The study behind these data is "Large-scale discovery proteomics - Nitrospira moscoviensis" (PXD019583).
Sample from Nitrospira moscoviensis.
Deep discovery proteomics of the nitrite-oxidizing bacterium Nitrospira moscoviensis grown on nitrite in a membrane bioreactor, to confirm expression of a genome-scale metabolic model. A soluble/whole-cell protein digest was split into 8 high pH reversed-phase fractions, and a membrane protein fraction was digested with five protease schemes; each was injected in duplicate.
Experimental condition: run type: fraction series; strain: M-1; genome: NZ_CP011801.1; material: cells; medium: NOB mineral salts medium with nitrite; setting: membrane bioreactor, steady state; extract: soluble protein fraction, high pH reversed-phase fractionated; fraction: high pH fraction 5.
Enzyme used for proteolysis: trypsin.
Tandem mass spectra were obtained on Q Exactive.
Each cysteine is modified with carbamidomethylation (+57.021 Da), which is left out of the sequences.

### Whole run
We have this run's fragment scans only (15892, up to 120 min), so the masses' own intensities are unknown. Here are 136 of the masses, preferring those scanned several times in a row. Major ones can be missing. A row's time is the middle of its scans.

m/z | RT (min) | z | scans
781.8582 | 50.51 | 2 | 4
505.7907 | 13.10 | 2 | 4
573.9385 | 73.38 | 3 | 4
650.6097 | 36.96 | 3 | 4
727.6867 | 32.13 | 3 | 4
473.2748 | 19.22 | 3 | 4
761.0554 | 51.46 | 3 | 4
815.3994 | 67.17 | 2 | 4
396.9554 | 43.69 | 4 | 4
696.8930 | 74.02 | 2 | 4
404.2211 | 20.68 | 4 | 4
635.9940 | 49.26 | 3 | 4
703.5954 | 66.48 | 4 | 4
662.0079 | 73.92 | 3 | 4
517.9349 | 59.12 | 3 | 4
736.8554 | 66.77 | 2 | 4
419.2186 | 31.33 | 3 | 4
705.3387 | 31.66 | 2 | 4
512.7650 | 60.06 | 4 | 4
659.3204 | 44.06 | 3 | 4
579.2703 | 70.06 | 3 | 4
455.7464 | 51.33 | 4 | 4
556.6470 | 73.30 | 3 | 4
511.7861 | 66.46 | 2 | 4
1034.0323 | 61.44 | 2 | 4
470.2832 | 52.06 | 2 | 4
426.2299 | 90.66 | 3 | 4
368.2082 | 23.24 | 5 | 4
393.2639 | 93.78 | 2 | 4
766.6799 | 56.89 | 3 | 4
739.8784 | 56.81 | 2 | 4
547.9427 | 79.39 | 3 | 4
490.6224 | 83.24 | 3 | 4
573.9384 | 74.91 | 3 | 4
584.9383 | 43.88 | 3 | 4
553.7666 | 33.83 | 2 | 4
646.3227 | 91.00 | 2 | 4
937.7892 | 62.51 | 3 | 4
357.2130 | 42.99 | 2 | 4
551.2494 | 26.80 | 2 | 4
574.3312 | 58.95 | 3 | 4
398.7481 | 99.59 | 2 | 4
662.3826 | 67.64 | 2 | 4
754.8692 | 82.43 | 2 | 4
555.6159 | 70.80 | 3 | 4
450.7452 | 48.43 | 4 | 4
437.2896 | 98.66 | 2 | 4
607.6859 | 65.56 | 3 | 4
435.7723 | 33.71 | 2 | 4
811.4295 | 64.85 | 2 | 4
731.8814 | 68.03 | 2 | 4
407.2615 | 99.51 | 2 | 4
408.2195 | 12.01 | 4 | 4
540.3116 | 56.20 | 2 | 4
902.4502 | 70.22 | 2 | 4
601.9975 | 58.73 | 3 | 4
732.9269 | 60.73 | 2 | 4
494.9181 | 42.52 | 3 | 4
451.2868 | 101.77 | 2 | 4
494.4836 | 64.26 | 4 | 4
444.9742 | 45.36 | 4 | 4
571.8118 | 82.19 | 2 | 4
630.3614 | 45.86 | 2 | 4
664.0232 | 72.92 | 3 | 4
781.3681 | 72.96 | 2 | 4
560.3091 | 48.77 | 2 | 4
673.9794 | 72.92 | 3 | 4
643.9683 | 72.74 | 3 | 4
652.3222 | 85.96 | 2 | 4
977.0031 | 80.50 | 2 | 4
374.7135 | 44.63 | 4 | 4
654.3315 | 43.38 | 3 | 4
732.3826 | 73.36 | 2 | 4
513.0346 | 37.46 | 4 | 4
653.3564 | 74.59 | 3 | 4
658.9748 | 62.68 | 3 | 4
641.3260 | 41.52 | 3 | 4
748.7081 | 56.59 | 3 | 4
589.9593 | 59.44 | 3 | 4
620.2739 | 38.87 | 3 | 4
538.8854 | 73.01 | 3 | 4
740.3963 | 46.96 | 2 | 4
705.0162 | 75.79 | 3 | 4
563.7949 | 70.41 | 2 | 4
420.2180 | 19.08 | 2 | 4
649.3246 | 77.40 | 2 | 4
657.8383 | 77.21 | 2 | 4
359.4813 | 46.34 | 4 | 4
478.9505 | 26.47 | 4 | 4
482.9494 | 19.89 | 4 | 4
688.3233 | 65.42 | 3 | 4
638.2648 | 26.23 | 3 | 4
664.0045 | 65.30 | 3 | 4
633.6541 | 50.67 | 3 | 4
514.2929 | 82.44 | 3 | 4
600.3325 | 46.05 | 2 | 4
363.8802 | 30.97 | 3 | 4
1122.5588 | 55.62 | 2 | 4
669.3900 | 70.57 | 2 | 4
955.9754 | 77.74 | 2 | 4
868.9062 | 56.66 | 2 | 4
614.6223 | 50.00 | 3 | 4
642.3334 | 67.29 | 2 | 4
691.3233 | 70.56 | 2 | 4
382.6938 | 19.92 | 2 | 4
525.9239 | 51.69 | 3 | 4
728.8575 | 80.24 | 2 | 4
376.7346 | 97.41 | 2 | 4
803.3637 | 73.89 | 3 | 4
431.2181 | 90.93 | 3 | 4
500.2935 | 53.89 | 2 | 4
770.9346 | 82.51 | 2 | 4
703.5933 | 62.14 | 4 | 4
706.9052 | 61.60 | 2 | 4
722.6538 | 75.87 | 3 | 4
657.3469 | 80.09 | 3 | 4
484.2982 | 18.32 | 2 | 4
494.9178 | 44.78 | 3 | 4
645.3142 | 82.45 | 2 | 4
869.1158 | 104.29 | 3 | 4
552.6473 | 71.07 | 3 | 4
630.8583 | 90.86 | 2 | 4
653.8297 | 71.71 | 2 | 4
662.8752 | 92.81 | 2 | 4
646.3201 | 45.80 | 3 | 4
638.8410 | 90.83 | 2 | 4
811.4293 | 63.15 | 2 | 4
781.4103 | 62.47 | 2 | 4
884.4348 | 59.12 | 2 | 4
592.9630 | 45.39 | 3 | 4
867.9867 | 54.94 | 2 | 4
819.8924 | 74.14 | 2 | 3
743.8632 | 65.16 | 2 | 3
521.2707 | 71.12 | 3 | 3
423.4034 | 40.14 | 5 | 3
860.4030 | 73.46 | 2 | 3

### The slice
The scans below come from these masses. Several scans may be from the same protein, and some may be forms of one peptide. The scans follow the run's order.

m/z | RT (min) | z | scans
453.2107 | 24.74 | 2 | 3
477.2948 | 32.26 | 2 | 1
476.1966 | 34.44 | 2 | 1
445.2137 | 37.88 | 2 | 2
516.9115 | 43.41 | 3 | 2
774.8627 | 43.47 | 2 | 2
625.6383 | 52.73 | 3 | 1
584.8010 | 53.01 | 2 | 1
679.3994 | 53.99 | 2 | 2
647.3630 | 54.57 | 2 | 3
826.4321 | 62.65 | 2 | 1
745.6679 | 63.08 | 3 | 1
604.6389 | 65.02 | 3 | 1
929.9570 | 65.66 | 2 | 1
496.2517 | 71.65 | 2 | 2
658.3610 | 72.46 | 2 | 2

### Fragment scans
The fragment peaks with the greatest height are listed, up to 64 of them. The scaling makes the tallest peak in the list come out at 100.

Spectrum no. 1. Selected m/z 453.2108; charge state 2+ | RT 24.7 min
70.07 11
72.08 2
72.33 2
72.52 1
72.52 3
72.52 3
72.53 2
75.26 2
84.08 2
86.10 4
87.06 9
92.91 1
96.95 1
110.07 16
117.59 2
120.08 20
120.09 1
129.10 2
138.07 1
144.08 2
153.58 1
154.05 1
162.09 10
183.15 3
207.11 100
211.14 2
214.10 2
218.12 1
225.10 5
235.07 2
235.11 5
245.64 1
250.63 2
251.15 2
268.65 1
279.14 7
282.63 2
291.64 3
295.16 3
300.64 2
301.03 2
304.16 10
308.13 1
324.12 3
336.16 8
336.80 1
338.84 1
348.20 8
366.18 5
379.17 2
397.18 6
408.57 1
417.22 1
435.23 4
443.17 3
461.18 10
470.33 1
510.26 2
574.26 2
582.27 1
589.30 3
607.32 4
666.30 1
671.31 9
Identified fragments: 324.12 y3, 461.18 y4, 574.26 y5, 671.31 y6, 336.16 y6^2, 235.11 b2, 397.18 y4-CH4SO, 443.17 y4-H2O, 510.26 y5-CH4SO, 607.32 y6-CH4SO, 207.11 a2, 304.16 a3, 183.15 int PI-CO, 211.14 int PI, 225.10 int HS, 235.07 int SM(ox), 251.15 int IH, 348.20 int PIH, 435.23 int PIHS, 582.27 int PIHSM(ox), 70.07 Imm-P, 86.10 Imm-L/I, 110.07 Imm-H, 120.08 Imm-F
Candidate: SFPIHSM(ox)A
ID confidence: 98%
Protein: Putative nitrate ABC transporter, nitrate binding protein NrtA (NITMOv2_1271, A0A0K2GA00)

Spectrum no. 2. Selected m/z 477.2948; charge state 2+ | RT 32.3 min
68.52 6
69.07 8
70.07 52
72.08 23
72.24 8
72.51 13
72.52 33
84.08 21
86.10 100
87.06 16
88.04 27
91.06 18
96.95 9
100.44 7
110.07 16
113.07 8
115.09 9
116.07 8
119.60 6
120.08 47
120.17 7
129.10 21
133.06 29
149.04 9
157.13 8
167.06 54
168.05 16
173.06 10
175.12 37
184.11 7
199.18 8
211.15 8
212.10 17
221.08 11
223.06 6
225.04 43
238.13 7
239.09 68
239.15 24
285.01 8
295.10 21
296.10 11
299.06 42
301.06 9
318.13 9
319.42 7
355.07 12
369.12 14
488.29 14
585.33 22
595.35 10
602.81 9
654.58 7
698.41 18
Identified fragments: 175.12 y1, 585.33 y5, 698.41 y6, 595.35 b5, 239.15 b2-NH3, 70.07 Imm-P, 72.08 Imm-V, 86.10 Imm-L/I
Candidate: VRLPEIAR
ID confidence: 99%
Protein: Pyruvate:ferredoxin oxidoreductase, beta subunit (porB, A0A0K2G8G1)

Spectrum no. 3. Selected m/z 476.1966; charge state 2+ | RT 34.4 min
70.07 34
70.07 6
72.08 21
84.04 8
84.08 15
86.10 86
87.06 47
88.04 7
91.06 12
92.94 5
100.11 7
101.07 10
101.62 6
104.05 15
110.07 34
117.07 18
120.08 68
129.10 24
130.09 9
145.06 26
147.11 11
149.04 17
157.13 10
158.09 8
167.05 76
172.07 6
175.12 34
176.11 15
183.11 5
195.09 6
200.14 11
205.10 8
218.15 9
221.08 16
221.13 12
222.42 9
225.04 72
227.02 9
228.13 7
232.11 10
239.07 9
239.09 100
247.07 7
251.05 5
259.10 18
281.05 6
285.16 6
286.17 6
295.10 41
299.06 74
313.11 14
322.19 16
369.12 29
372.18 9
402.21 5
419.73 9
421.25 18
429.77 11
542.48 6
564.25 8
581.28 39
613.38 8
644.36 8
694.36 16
Identified fragments: nothing assigned
Candidate: none found

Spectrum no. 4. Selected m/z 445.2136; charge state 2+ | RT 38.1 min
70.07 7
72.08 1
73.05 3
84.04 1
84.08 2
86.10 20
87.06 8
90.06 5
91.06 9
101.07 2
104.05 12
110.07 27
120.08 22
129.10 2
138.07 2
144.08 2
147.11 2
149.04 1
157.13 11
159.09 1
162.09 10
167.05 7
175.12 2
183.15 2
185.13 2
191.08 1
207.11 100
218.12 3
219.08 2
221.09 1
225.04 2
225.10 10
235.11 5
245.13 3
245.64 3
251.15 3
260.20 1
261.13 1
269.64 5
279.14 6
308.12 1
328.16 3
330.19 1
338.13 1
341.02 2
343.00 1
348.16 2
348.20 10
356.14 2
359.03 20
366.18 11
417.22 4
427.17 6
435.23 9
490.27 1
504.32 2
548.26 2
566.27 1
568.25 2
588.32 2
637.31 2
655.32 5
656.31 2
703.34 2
Compared with scan 1, the neutral mass is about 15.99 Da lighter. The peaks in common include scan 1's b2. Shifted by that mass, divided by the ion's charge: that scan's y6 to 655.32, y6^2 to 328.16.
Identified fragments: 90.06 y1, 221.09 y2, 655.32 y6, 328.16 y6^2, 235.11 b2, 427.17 y4-H2O, 637.31 y6-H2O, 207.11 a2, 191.08 int SM-CO, 219.08 int SM, 225.10 int HS, 245.13 int FP, 251.15 int IH, 338.13 int HSM-H2O, 348.20 int PIH, 356.14 int HSM, 435.23 int PIHS, 566.27 int PIHSM, 70.07 Imm-P, 86.10 Imm-L/I, 104.05 Imm-M, 110.07 Imm-H, 120.08 Imm-F
Candidate: SFPIHSMA
ID confidence: 75%
Protein: Putative nitrate ABC transporter, nitrate binding protein NrtA (NITMOv2_1271, A0A0K2GA00), if the peptide is right

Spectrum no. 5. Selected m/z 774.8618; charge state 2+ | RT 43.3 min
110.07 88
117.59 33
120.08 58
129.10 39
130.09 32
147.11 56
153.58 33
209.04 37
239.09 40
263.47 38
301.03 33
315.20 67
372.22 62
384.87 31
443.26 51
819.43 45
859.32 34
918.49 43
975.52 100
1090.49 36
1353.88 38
Identified fragments: 147.11 y1, 315.20 y3, 372.22 y4, 443.26 y5, 819.43 y9, 918.49 y10, 975.52 y11, 129.10 y1-H2O, 130.09 y1-NH3, 110.07 Imm-H, 120.08 Imm-F
Candidate: ECFHGVAFSAAGPAK
ID confidence: 99%
Protein: IPT/TIG domain-containing protein (NITMOv2_1097, A0A0K2G998)

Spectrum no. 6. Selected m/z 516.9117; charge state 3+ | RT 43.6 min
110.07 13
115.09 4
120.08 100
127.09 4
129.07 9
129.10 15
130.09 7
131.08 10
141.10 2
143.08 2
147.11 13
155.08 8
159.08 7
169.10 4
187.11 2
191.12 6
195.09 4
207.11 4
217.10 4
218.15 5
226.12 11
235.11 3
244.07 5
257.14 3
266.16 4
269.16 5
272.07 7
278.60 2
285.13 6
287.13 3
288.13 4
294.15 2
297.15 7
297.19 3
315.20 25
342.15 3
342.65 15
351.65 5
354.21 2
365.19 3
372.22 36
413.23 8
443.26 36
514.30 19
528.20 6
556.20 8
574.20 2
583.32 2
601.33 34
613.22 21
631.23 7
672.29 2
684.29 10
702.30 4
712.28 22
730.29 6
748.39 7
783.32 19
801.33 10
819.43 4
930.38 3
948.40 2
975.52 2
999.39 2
Same neutral mass as scan 5, in a different charge state and at about the same time. Recurring here: that scan's y1, y3, y4, y5, y9 and y11.
Identified fragments: 147.11 y1, 218.15 y2, 315.20 y3, 372.22 y4, 443.26 y5, 514.30 y6, 601.33 y7, 748.39 y8, 819.43 y9, 975.52 y11, 574.20 b4, 631.23 b5, 730.29 b6, 801.33 b7, 948.40 b8, 129.10 y1-H2O, 130.09 y1-NH3, 297.19 y3-H2O, 354.21 y4-H2O, 583.32 y7-H2O, 272.07 b2-H2O, 556.20 b4-H2O, 278.60 b4-H2O^2, 613.22 b5-H2O, 712.28 b6-H2O, 783.32 b7-H2O, 930.38 b8-H2O, 702.30 a6, 115.09 int AA-CO, 127.09 int GP-CO, 129.07 int AG, 131.08 int SA-CO, 141.10 int PA-CO, 143.08 int AA, 155.08 int GP, 159.08 int SA, 169.10 int PA, 195.09 int HG, 207.11 int FS-CO, 217.10 int FS-H2O, 226.12 int AGP, 235.11 int FS, 257.14 int FH-CO, 285.13 int FH, 287.13 int SAAG, 294.15 int HGV, 297.15 int AAGP, 342.15 int FHG, 365.19 int HGVA, 110.07 Imm-H, 120.08 Imm-F
Candidate: ECFHGVAFSAAGPAK
ID confidence: 99%
Protein: IPT/TIG domain-containing protein (NITMOv2_1097, A0A0K2G998)

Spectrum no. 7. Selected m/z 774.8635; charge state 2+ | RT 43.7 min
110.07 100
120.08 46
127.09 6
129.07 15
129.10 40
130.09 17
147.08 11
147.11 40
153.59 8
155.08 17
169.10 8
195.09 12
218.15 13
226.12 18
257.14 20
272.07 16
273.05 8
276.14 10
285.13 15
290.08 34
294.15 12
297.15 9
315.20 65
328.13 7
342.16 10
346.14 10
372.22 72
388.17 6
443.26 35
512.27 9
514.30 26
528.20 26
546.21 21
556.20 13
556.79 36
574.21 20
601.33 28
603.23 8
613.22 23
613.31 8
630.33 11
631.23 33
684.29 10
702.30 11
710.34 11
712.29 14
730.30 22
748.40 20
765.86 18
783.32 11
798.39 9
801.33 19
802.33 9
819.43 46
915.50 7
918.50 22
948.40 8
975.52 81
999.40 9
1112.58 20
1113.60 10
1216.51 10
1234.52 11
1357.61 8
Same neutral mass as scan 6, in a different charge state and at about the same time. The peaks in common include that scan's y3, y4, y5, y6, y7, y8, y9 and y11.
Identified fragments: 147.11 y1, 218.15 y2, 315.20 y3, 372.22 y4, 443.26 y5, 514.30 y6, 601.33 y7, 748.40 y8, 819.43 y9, 918.50 y10, 975.52 y11, 1112.58 y12, 556.79 y12^2, 630.33 y13^2, 710.34 y14^2, 290.08 b2, 574.21 b4, 631.23 b5, 730.30 b6, 801.33 b7, 948.40 b8, 1234.52 b12, 129.10 y1-H2O, 130.09 y1-NH3, 272.07 b2-H2O, 556.20 b4-H2O, 613.22 b5-H2O, 712.29 b6-H2O, 783.32 b7-H2O, 1216.51 b12-H2O, 546.21 a4, 603.23 a5, 702.30 a6, 765.86 parent-H2O^2, 127.09 int GP-CO, 129.07 int AG, 155.08 int GP, 169.10 int PA, 195.09 int HG, 226.12 int AGP, 257.14 int FH-CO, 285.13 int FH, 294.15 int HGV, 297.15 int AAGP, 342.16 int FHG, 110.07 Imm-H, 120.08 Imm-F
Candidate: ECFHGVAFSAAGPAK
ID confidence: 99%
Protein: IPT/TIG domain-containing protein (NITMOv2_1097, A0A0K2G998)

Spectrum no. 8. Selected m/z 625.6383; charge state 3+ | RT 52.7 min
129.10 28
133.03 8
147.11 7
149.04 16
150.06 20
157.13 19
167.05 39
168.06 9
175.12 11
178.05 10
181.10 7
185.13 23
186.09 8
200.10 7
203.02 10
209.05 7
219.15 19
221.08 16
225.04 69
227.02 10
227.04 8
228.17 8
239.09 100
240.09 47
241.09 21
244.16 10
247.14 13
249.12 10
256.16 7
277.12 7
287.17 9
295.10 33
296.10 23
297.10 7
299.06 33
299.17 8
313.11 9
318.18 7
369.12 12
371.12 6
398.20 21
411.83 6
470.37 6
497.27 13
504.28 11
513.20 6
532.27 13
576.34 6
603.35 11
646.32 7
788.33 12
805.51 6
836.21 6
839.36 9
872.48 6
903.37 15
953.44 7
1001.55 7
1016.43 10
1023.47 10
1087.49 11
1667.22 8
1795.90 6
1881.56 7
Identified fragments: 175.12 y1, 788.33 y6, 903.37 y7, 1016.43 y8, 1087.49 y9, 185.13 b2, 603.35 b6, 839.36 y7-CH4SO, 157.13 a2
Candidate: LAFVATGQALDEEM(ox)AHR
ID confidence: 90%
Protein: Adenosylcobinamide kinase (cobU, A0A0K2GBB1)

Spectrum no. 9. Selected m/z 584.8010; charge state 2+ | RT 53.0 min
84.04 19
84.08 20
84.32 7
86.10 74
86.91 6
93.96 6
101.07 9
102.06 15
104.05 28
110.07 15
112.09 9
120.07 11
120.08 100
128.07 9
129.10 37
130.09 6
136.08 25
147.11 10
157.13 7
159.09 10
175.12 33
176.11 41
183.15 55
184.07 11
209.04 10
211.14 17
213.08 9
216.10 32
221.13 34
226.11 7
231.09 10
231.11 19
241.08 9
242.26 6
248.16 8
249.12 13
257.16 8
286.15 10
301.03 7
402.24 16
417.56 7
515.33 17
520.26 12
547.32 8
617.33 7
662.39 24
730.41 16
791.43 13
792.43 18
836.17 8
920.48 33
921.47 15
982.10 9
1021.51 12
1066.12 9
Identified fragments: 175.12 y1, 402.24 y3, 515.33 y4, 662.39 y5, 791.43 y6, 920.48 y7, 1021.51 y8, 249.12 b2, 286.15 y2-NH3, 231.11 b2-H2O, 221.13 a2, 84.04 Imm-E-H2O, 86.10 Imm-L/I, 101.07 Imm-Q, 102.06 Imm-E, 112.09 Imm-R-NH3, 120.08 Imm-F
Candidate: FTEEFIVQR
ID confidence: 99%
Protein: Type III restriction protein res subunit (NITMOv2_1883, A0A0K2GBH7)

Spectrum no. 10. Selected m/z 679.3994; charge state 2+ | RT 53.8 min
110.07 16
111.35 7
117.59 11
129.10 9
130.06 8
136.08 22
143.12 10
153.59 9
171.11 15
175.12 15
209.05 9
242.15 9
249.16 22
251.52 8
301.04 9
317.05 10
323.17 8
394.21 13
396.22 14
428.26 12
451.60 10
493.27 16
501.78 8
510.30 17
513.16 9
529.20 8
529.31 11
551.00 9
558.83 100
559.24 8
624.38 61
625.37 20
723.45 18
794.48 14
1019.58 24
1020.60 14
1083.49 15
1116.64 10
Identified fragments: 175.12 y1, 428.26 y4, 624.38 y6, 723.45 y7, 794.48 y8, 510.30 y10^2, 1116.64 y11, 558.83 y11^2, 171.11 b2, 242.15 b3, 501.78 y10-NH3^2, 143.12 a2, 323.17 int PPQ, 394.21 int APPQ, 396.22 int PQAV, 493.27 int PPQAV
Candidate: GLAPPQAVPVPVGR
ID confidence: 99%
Protein: Adenosylcobinamide kinase (cobU, A0A0K2GBB1)

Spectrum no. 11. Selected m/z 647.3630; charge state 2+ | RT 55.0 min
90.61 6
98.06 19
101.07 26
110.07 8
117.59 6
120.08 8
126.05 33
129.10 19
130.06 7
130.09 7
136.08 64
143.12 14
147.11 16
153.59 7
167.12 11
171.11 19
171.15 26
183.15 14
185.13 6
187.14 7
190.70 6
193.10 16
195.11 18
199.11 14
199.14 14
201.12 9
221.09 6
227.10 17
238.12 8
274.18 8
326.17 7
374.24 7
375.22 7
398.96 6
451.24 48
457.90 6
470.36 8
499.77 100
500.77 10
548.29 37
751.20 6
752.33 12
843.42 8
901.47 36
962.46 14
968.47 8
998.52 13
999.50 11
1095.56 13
Identified fragments: 147.11 y1, 374.24 y3, 901.47 y8, 451.24 y8^2, 998.52 y9, 499.77 y9^2, 548.29 y10^2, 199.14 b2, 129.10 y1-H2O, 130.09 y1-NH3, 171.15 a2
Candidate: VVPPPEMVANLK
ID confidence: 90%
Protein: Putative nitrate ABC transporter, nitrate binding protein NrtA (NITMOv2_1271, A0A0K2GA00)

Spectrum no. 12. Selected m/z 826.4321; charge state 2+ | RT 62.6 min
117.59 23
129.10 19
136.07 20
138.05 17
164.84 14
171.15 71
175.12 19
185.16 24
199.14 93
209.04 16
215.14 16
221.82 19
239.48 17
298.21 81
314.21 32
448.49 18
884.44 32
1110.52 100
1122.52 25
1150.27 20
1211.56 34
Identified fragments: nothing assigned
Candidate: unknown

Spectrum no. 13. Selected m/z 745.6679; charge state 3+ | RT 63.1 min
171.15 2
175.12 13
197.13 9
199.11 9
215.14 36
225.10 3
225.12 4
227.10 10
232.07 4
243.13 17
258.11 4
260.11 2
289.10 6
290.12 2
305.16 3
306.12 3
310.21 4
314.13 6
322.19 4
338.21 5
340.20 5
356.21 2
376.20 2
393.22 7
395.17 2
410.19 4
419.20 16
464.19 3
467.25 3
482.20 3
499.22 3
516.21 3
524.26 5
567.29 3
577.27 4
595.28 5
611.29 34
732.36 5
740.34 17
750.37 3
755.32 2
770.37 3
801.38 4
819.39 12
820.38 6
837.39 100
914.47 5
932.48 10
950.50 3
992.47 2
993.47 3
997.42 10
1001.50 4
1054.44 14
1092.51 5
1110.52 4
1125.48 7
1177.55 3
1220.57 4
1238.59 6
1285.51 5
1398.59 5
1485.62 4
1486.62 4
Identified fragments: 175.12 y1, 322.19 y2, 393.22 y3, 524.26 y4, 611.29 y5, 740.34 y6, 837.39 y7, 419.20 y7^2, 997.42 y8, 499.22 y8^2, 1054.44 y9, 1125.48 y10, 1285.51 y11, 1485.62 y13, 243.13 b2, 356.21 b3, 750.37 b6, 950.50 b8, 1110.52 b9, 1238.59 b11, 305.16 y2-NH3, 376.20 y3-NH3, 410.19 y7-H2O^2, 225.12 b2-H2O, 338.21 b3-H2O, 467.25 b4-H2O, 732.36 b6-H2O, 819.39 b7-H2O, 820.38 b7-NH3, 932.48 b8-H2O, 1092.51 b9-H2O, 1220.57 b11-H2O, 215.14 a2, 199.11 int PE-CO, 225.10 int HS, 227.10 int PE, 232.07 int CA, 258.11 int EQ, 289.10 int CAG, 290.12 int SMA, 314.13 int PES, 395.17 int EQH, 482.20 int EQHS, 516.21 int PESMA, 1486.62 y13 13C
Candidate: ELIEQHSLCAGCPESMAFR
ID confidence: 99%
Protein: Pyruvate:ferredoxin oxidoreductase, beta subunit (porB, A0A0K2G8G1)

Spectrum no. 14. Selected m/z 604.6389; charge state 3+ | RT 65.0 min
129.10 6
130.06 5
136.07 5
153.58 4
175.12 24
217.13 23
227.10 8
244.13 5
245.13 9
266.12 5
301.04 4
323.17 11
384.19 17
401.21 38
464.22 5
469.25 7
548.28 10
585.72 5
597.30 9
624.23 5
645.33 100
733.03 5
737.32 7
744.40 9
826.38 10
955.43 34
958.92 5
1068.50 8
Identified fragments: 175.12 y1, 401.21 y3, 548.28 y4, 645.33 y5, 323.17 y5^2, 744.40 y6, 469.25 b4, 597.30 b5, 826.38 b7, 955.43 b8, 1068.50 b9, 384.19 y3-NH3, 217.13 int PF-CO, 227.10 int PE, 245.13 int PF, 266.12 int HQ
Candidate: FAIHQDNELVPFPER
ID confidence: 99%
Protein: Type III restriction protein res subunit (NITMOv2_1883, A0A0K2GBH7)

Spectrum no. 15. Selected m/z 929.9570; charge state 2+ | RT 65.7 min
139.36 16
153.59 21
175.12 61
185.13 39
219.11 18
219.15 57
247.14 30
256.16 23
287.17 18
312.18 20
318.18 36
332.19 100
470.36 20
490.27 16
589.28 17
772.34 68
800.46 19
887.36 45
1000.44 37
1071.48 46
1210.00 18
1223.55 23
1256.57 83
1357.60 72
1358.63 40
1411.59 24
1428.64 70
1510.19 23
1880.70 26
Against scan 8, this peptide measures about 15.99 Da lighter. The peaks in common include that scan's b2 and y1. Shifted by that mass: that scan's y6 to 772.34, y7 to 887.36, y8 to 1000.44, y9 to 1071.48.
Identified fragments: 175.12 y1, 312.18 y2, 772.34 y6, 887.36 y7, 1000.44 y8, 1071.48 y9, 1256.57 y11, 1357.60 y12, 1428.64 y13, 185.13 b2, 332.19 b3, 219.11 int AF, 219.15 int FV-CO, 247.14 int FV, 318.18 int AFV
Candidate: LAFVATGQALDEEMAHR
ID confidence: 99%
Protein: Adenosylcobinamide kinase (cobU, A0A0K2GBB1)

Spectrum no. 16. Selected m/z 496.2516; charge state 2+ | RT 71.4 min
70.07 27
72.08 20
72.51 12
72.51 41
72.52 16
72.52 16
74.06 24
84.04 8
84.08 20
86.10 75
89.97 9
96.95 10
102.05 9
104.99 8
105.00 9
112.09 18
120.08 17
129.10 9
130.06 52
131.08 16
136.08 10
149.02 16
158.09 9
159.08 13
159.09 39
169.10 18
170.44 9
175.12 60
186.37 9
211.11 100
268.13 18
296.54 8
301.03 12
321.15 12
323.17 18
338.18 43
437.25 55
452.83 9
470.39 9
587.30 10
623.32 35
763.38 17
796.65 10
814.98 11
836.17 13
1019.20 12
Identified fragments: nothing assigned
Candidate: unidentified

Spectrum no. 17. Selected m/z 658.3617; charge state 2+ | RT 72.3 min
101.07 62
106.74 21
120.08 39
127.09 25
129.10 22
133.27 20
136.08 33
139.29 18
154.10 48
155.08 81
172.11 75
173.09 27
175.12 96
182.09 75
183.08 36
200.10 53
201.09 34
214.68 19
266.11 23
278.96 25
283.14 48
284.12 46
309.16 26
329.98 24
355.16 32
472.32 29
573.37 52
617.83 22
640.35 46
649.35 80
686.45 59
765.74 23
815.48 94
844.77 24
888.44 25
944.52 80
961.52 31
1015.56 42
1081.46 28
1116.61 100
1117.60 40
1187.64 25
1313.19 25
Identified fragments: 175.12 y1, 472.32 y4, 573.37 y5, 686.45 y6, 815.48 y7, 944.52 y8, 1015.56 y9, 1116.61 y10, 1187.64 y11, 200.10 b2, 182.09 b2-H2O, 183.08 b2-NH3, 283.14 b3-H2O, 284.12 b3-NH3, 355.16 b4-NH3, 101.07 a1, 172.11 a2, 649.35 parent-H2O^2, 155.08 int AT-H2O, 173.09 int AT
Candidate: QATAEELTALLR
ID confidence: 99%
Protein: Outer membrane lipoprotein-sorting protein (NITMOv2_1466, A0A0K2GAB4)

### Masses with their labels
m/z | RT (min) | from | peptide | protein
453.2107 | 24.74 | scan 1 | SFPIHSM(ox)A | Putative nitrate ABC transporter, nitrate binding protein NrtA (A0A0K2GA00)
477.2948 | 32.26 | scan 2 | VRLPEIAR | porB
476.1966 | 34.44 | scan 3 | unknown | -
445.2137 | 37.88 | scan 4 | SFPIHSMA (uncertain) | Putative nitrate ABC transporter, nitrate binding protein NrtA (A0A0K2GA00), if the peptide is right
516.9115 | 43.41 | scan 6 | ECFHGVAFSAAGPAK | IPT/TIG domain-containing protein (A0A0K2G998)
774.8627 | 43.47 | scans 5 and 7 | ECFHGVAFSAAGPAK | IPT/TIG domain-containing protein (A0A0K2G998)
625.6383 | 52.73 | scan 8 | LAFVATGQALDEEM(ox)AHR | cobU
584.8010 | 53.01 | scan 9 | FTEEFIVQR | Type III restriction protein res subunit (A0A0K2GBH7)
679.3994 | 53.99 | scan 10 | GLAPPQAVPVPVGR | cobU
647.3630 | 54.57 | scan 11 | VVPPPEMVANLK | Putative nitrate ABC transporter, nitrate binding protein NrtA (A0A0K2GA00)
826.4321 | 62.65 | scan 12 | unknown | -
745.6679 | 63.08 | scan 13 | ELIEQHSLCAGCPESMAFR | porB
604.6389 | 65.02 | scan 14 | FAIHQDNELVPFPER | Type III restriction protein res subunit (A0A0K2GBH7)
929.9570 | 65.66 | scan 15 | LAFVATGQALDEEMAHR | cobU
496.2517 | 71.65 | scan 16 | unknown | -
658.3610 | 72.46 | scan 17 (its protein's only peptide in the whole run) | QATAEELTALLR | Outer membrane lipoprotein-sorting protein (A0A0K2GAB4) (rests on one peptide)

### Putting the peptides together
- Scans 1 and 11: 2 peptides of Putative nitrate ABC transporter, nitrate binding protein NrtA (NITMOv2_1271, A0A0K2GA00). These scans cover residues 243-254 and 451-458 of its 458 residues. Scan 4 may belong here too.
- Scans 2 and 13: 2 peptides of Pyruvate:ferredoxin oxidoreductase, beta subunit (porB, A0A0K2G8G1). These scans cover residues 44-62 and 190-197 of its 302 residues.
- Scans 8, 10 and 15: 2 peptides of Adenosylcobinamide kinase (cobU, A0A0K2GBB1). These scans cover residues 30-43 and 72-88 of its 214 residues.
- Scans 9 and 14: 2 peptides of Type III restriction protein res subunit (NITMOv2_1883, A0A0K2GBH7). These scans cover residues 262-270 and 839-853 of its 944 residues.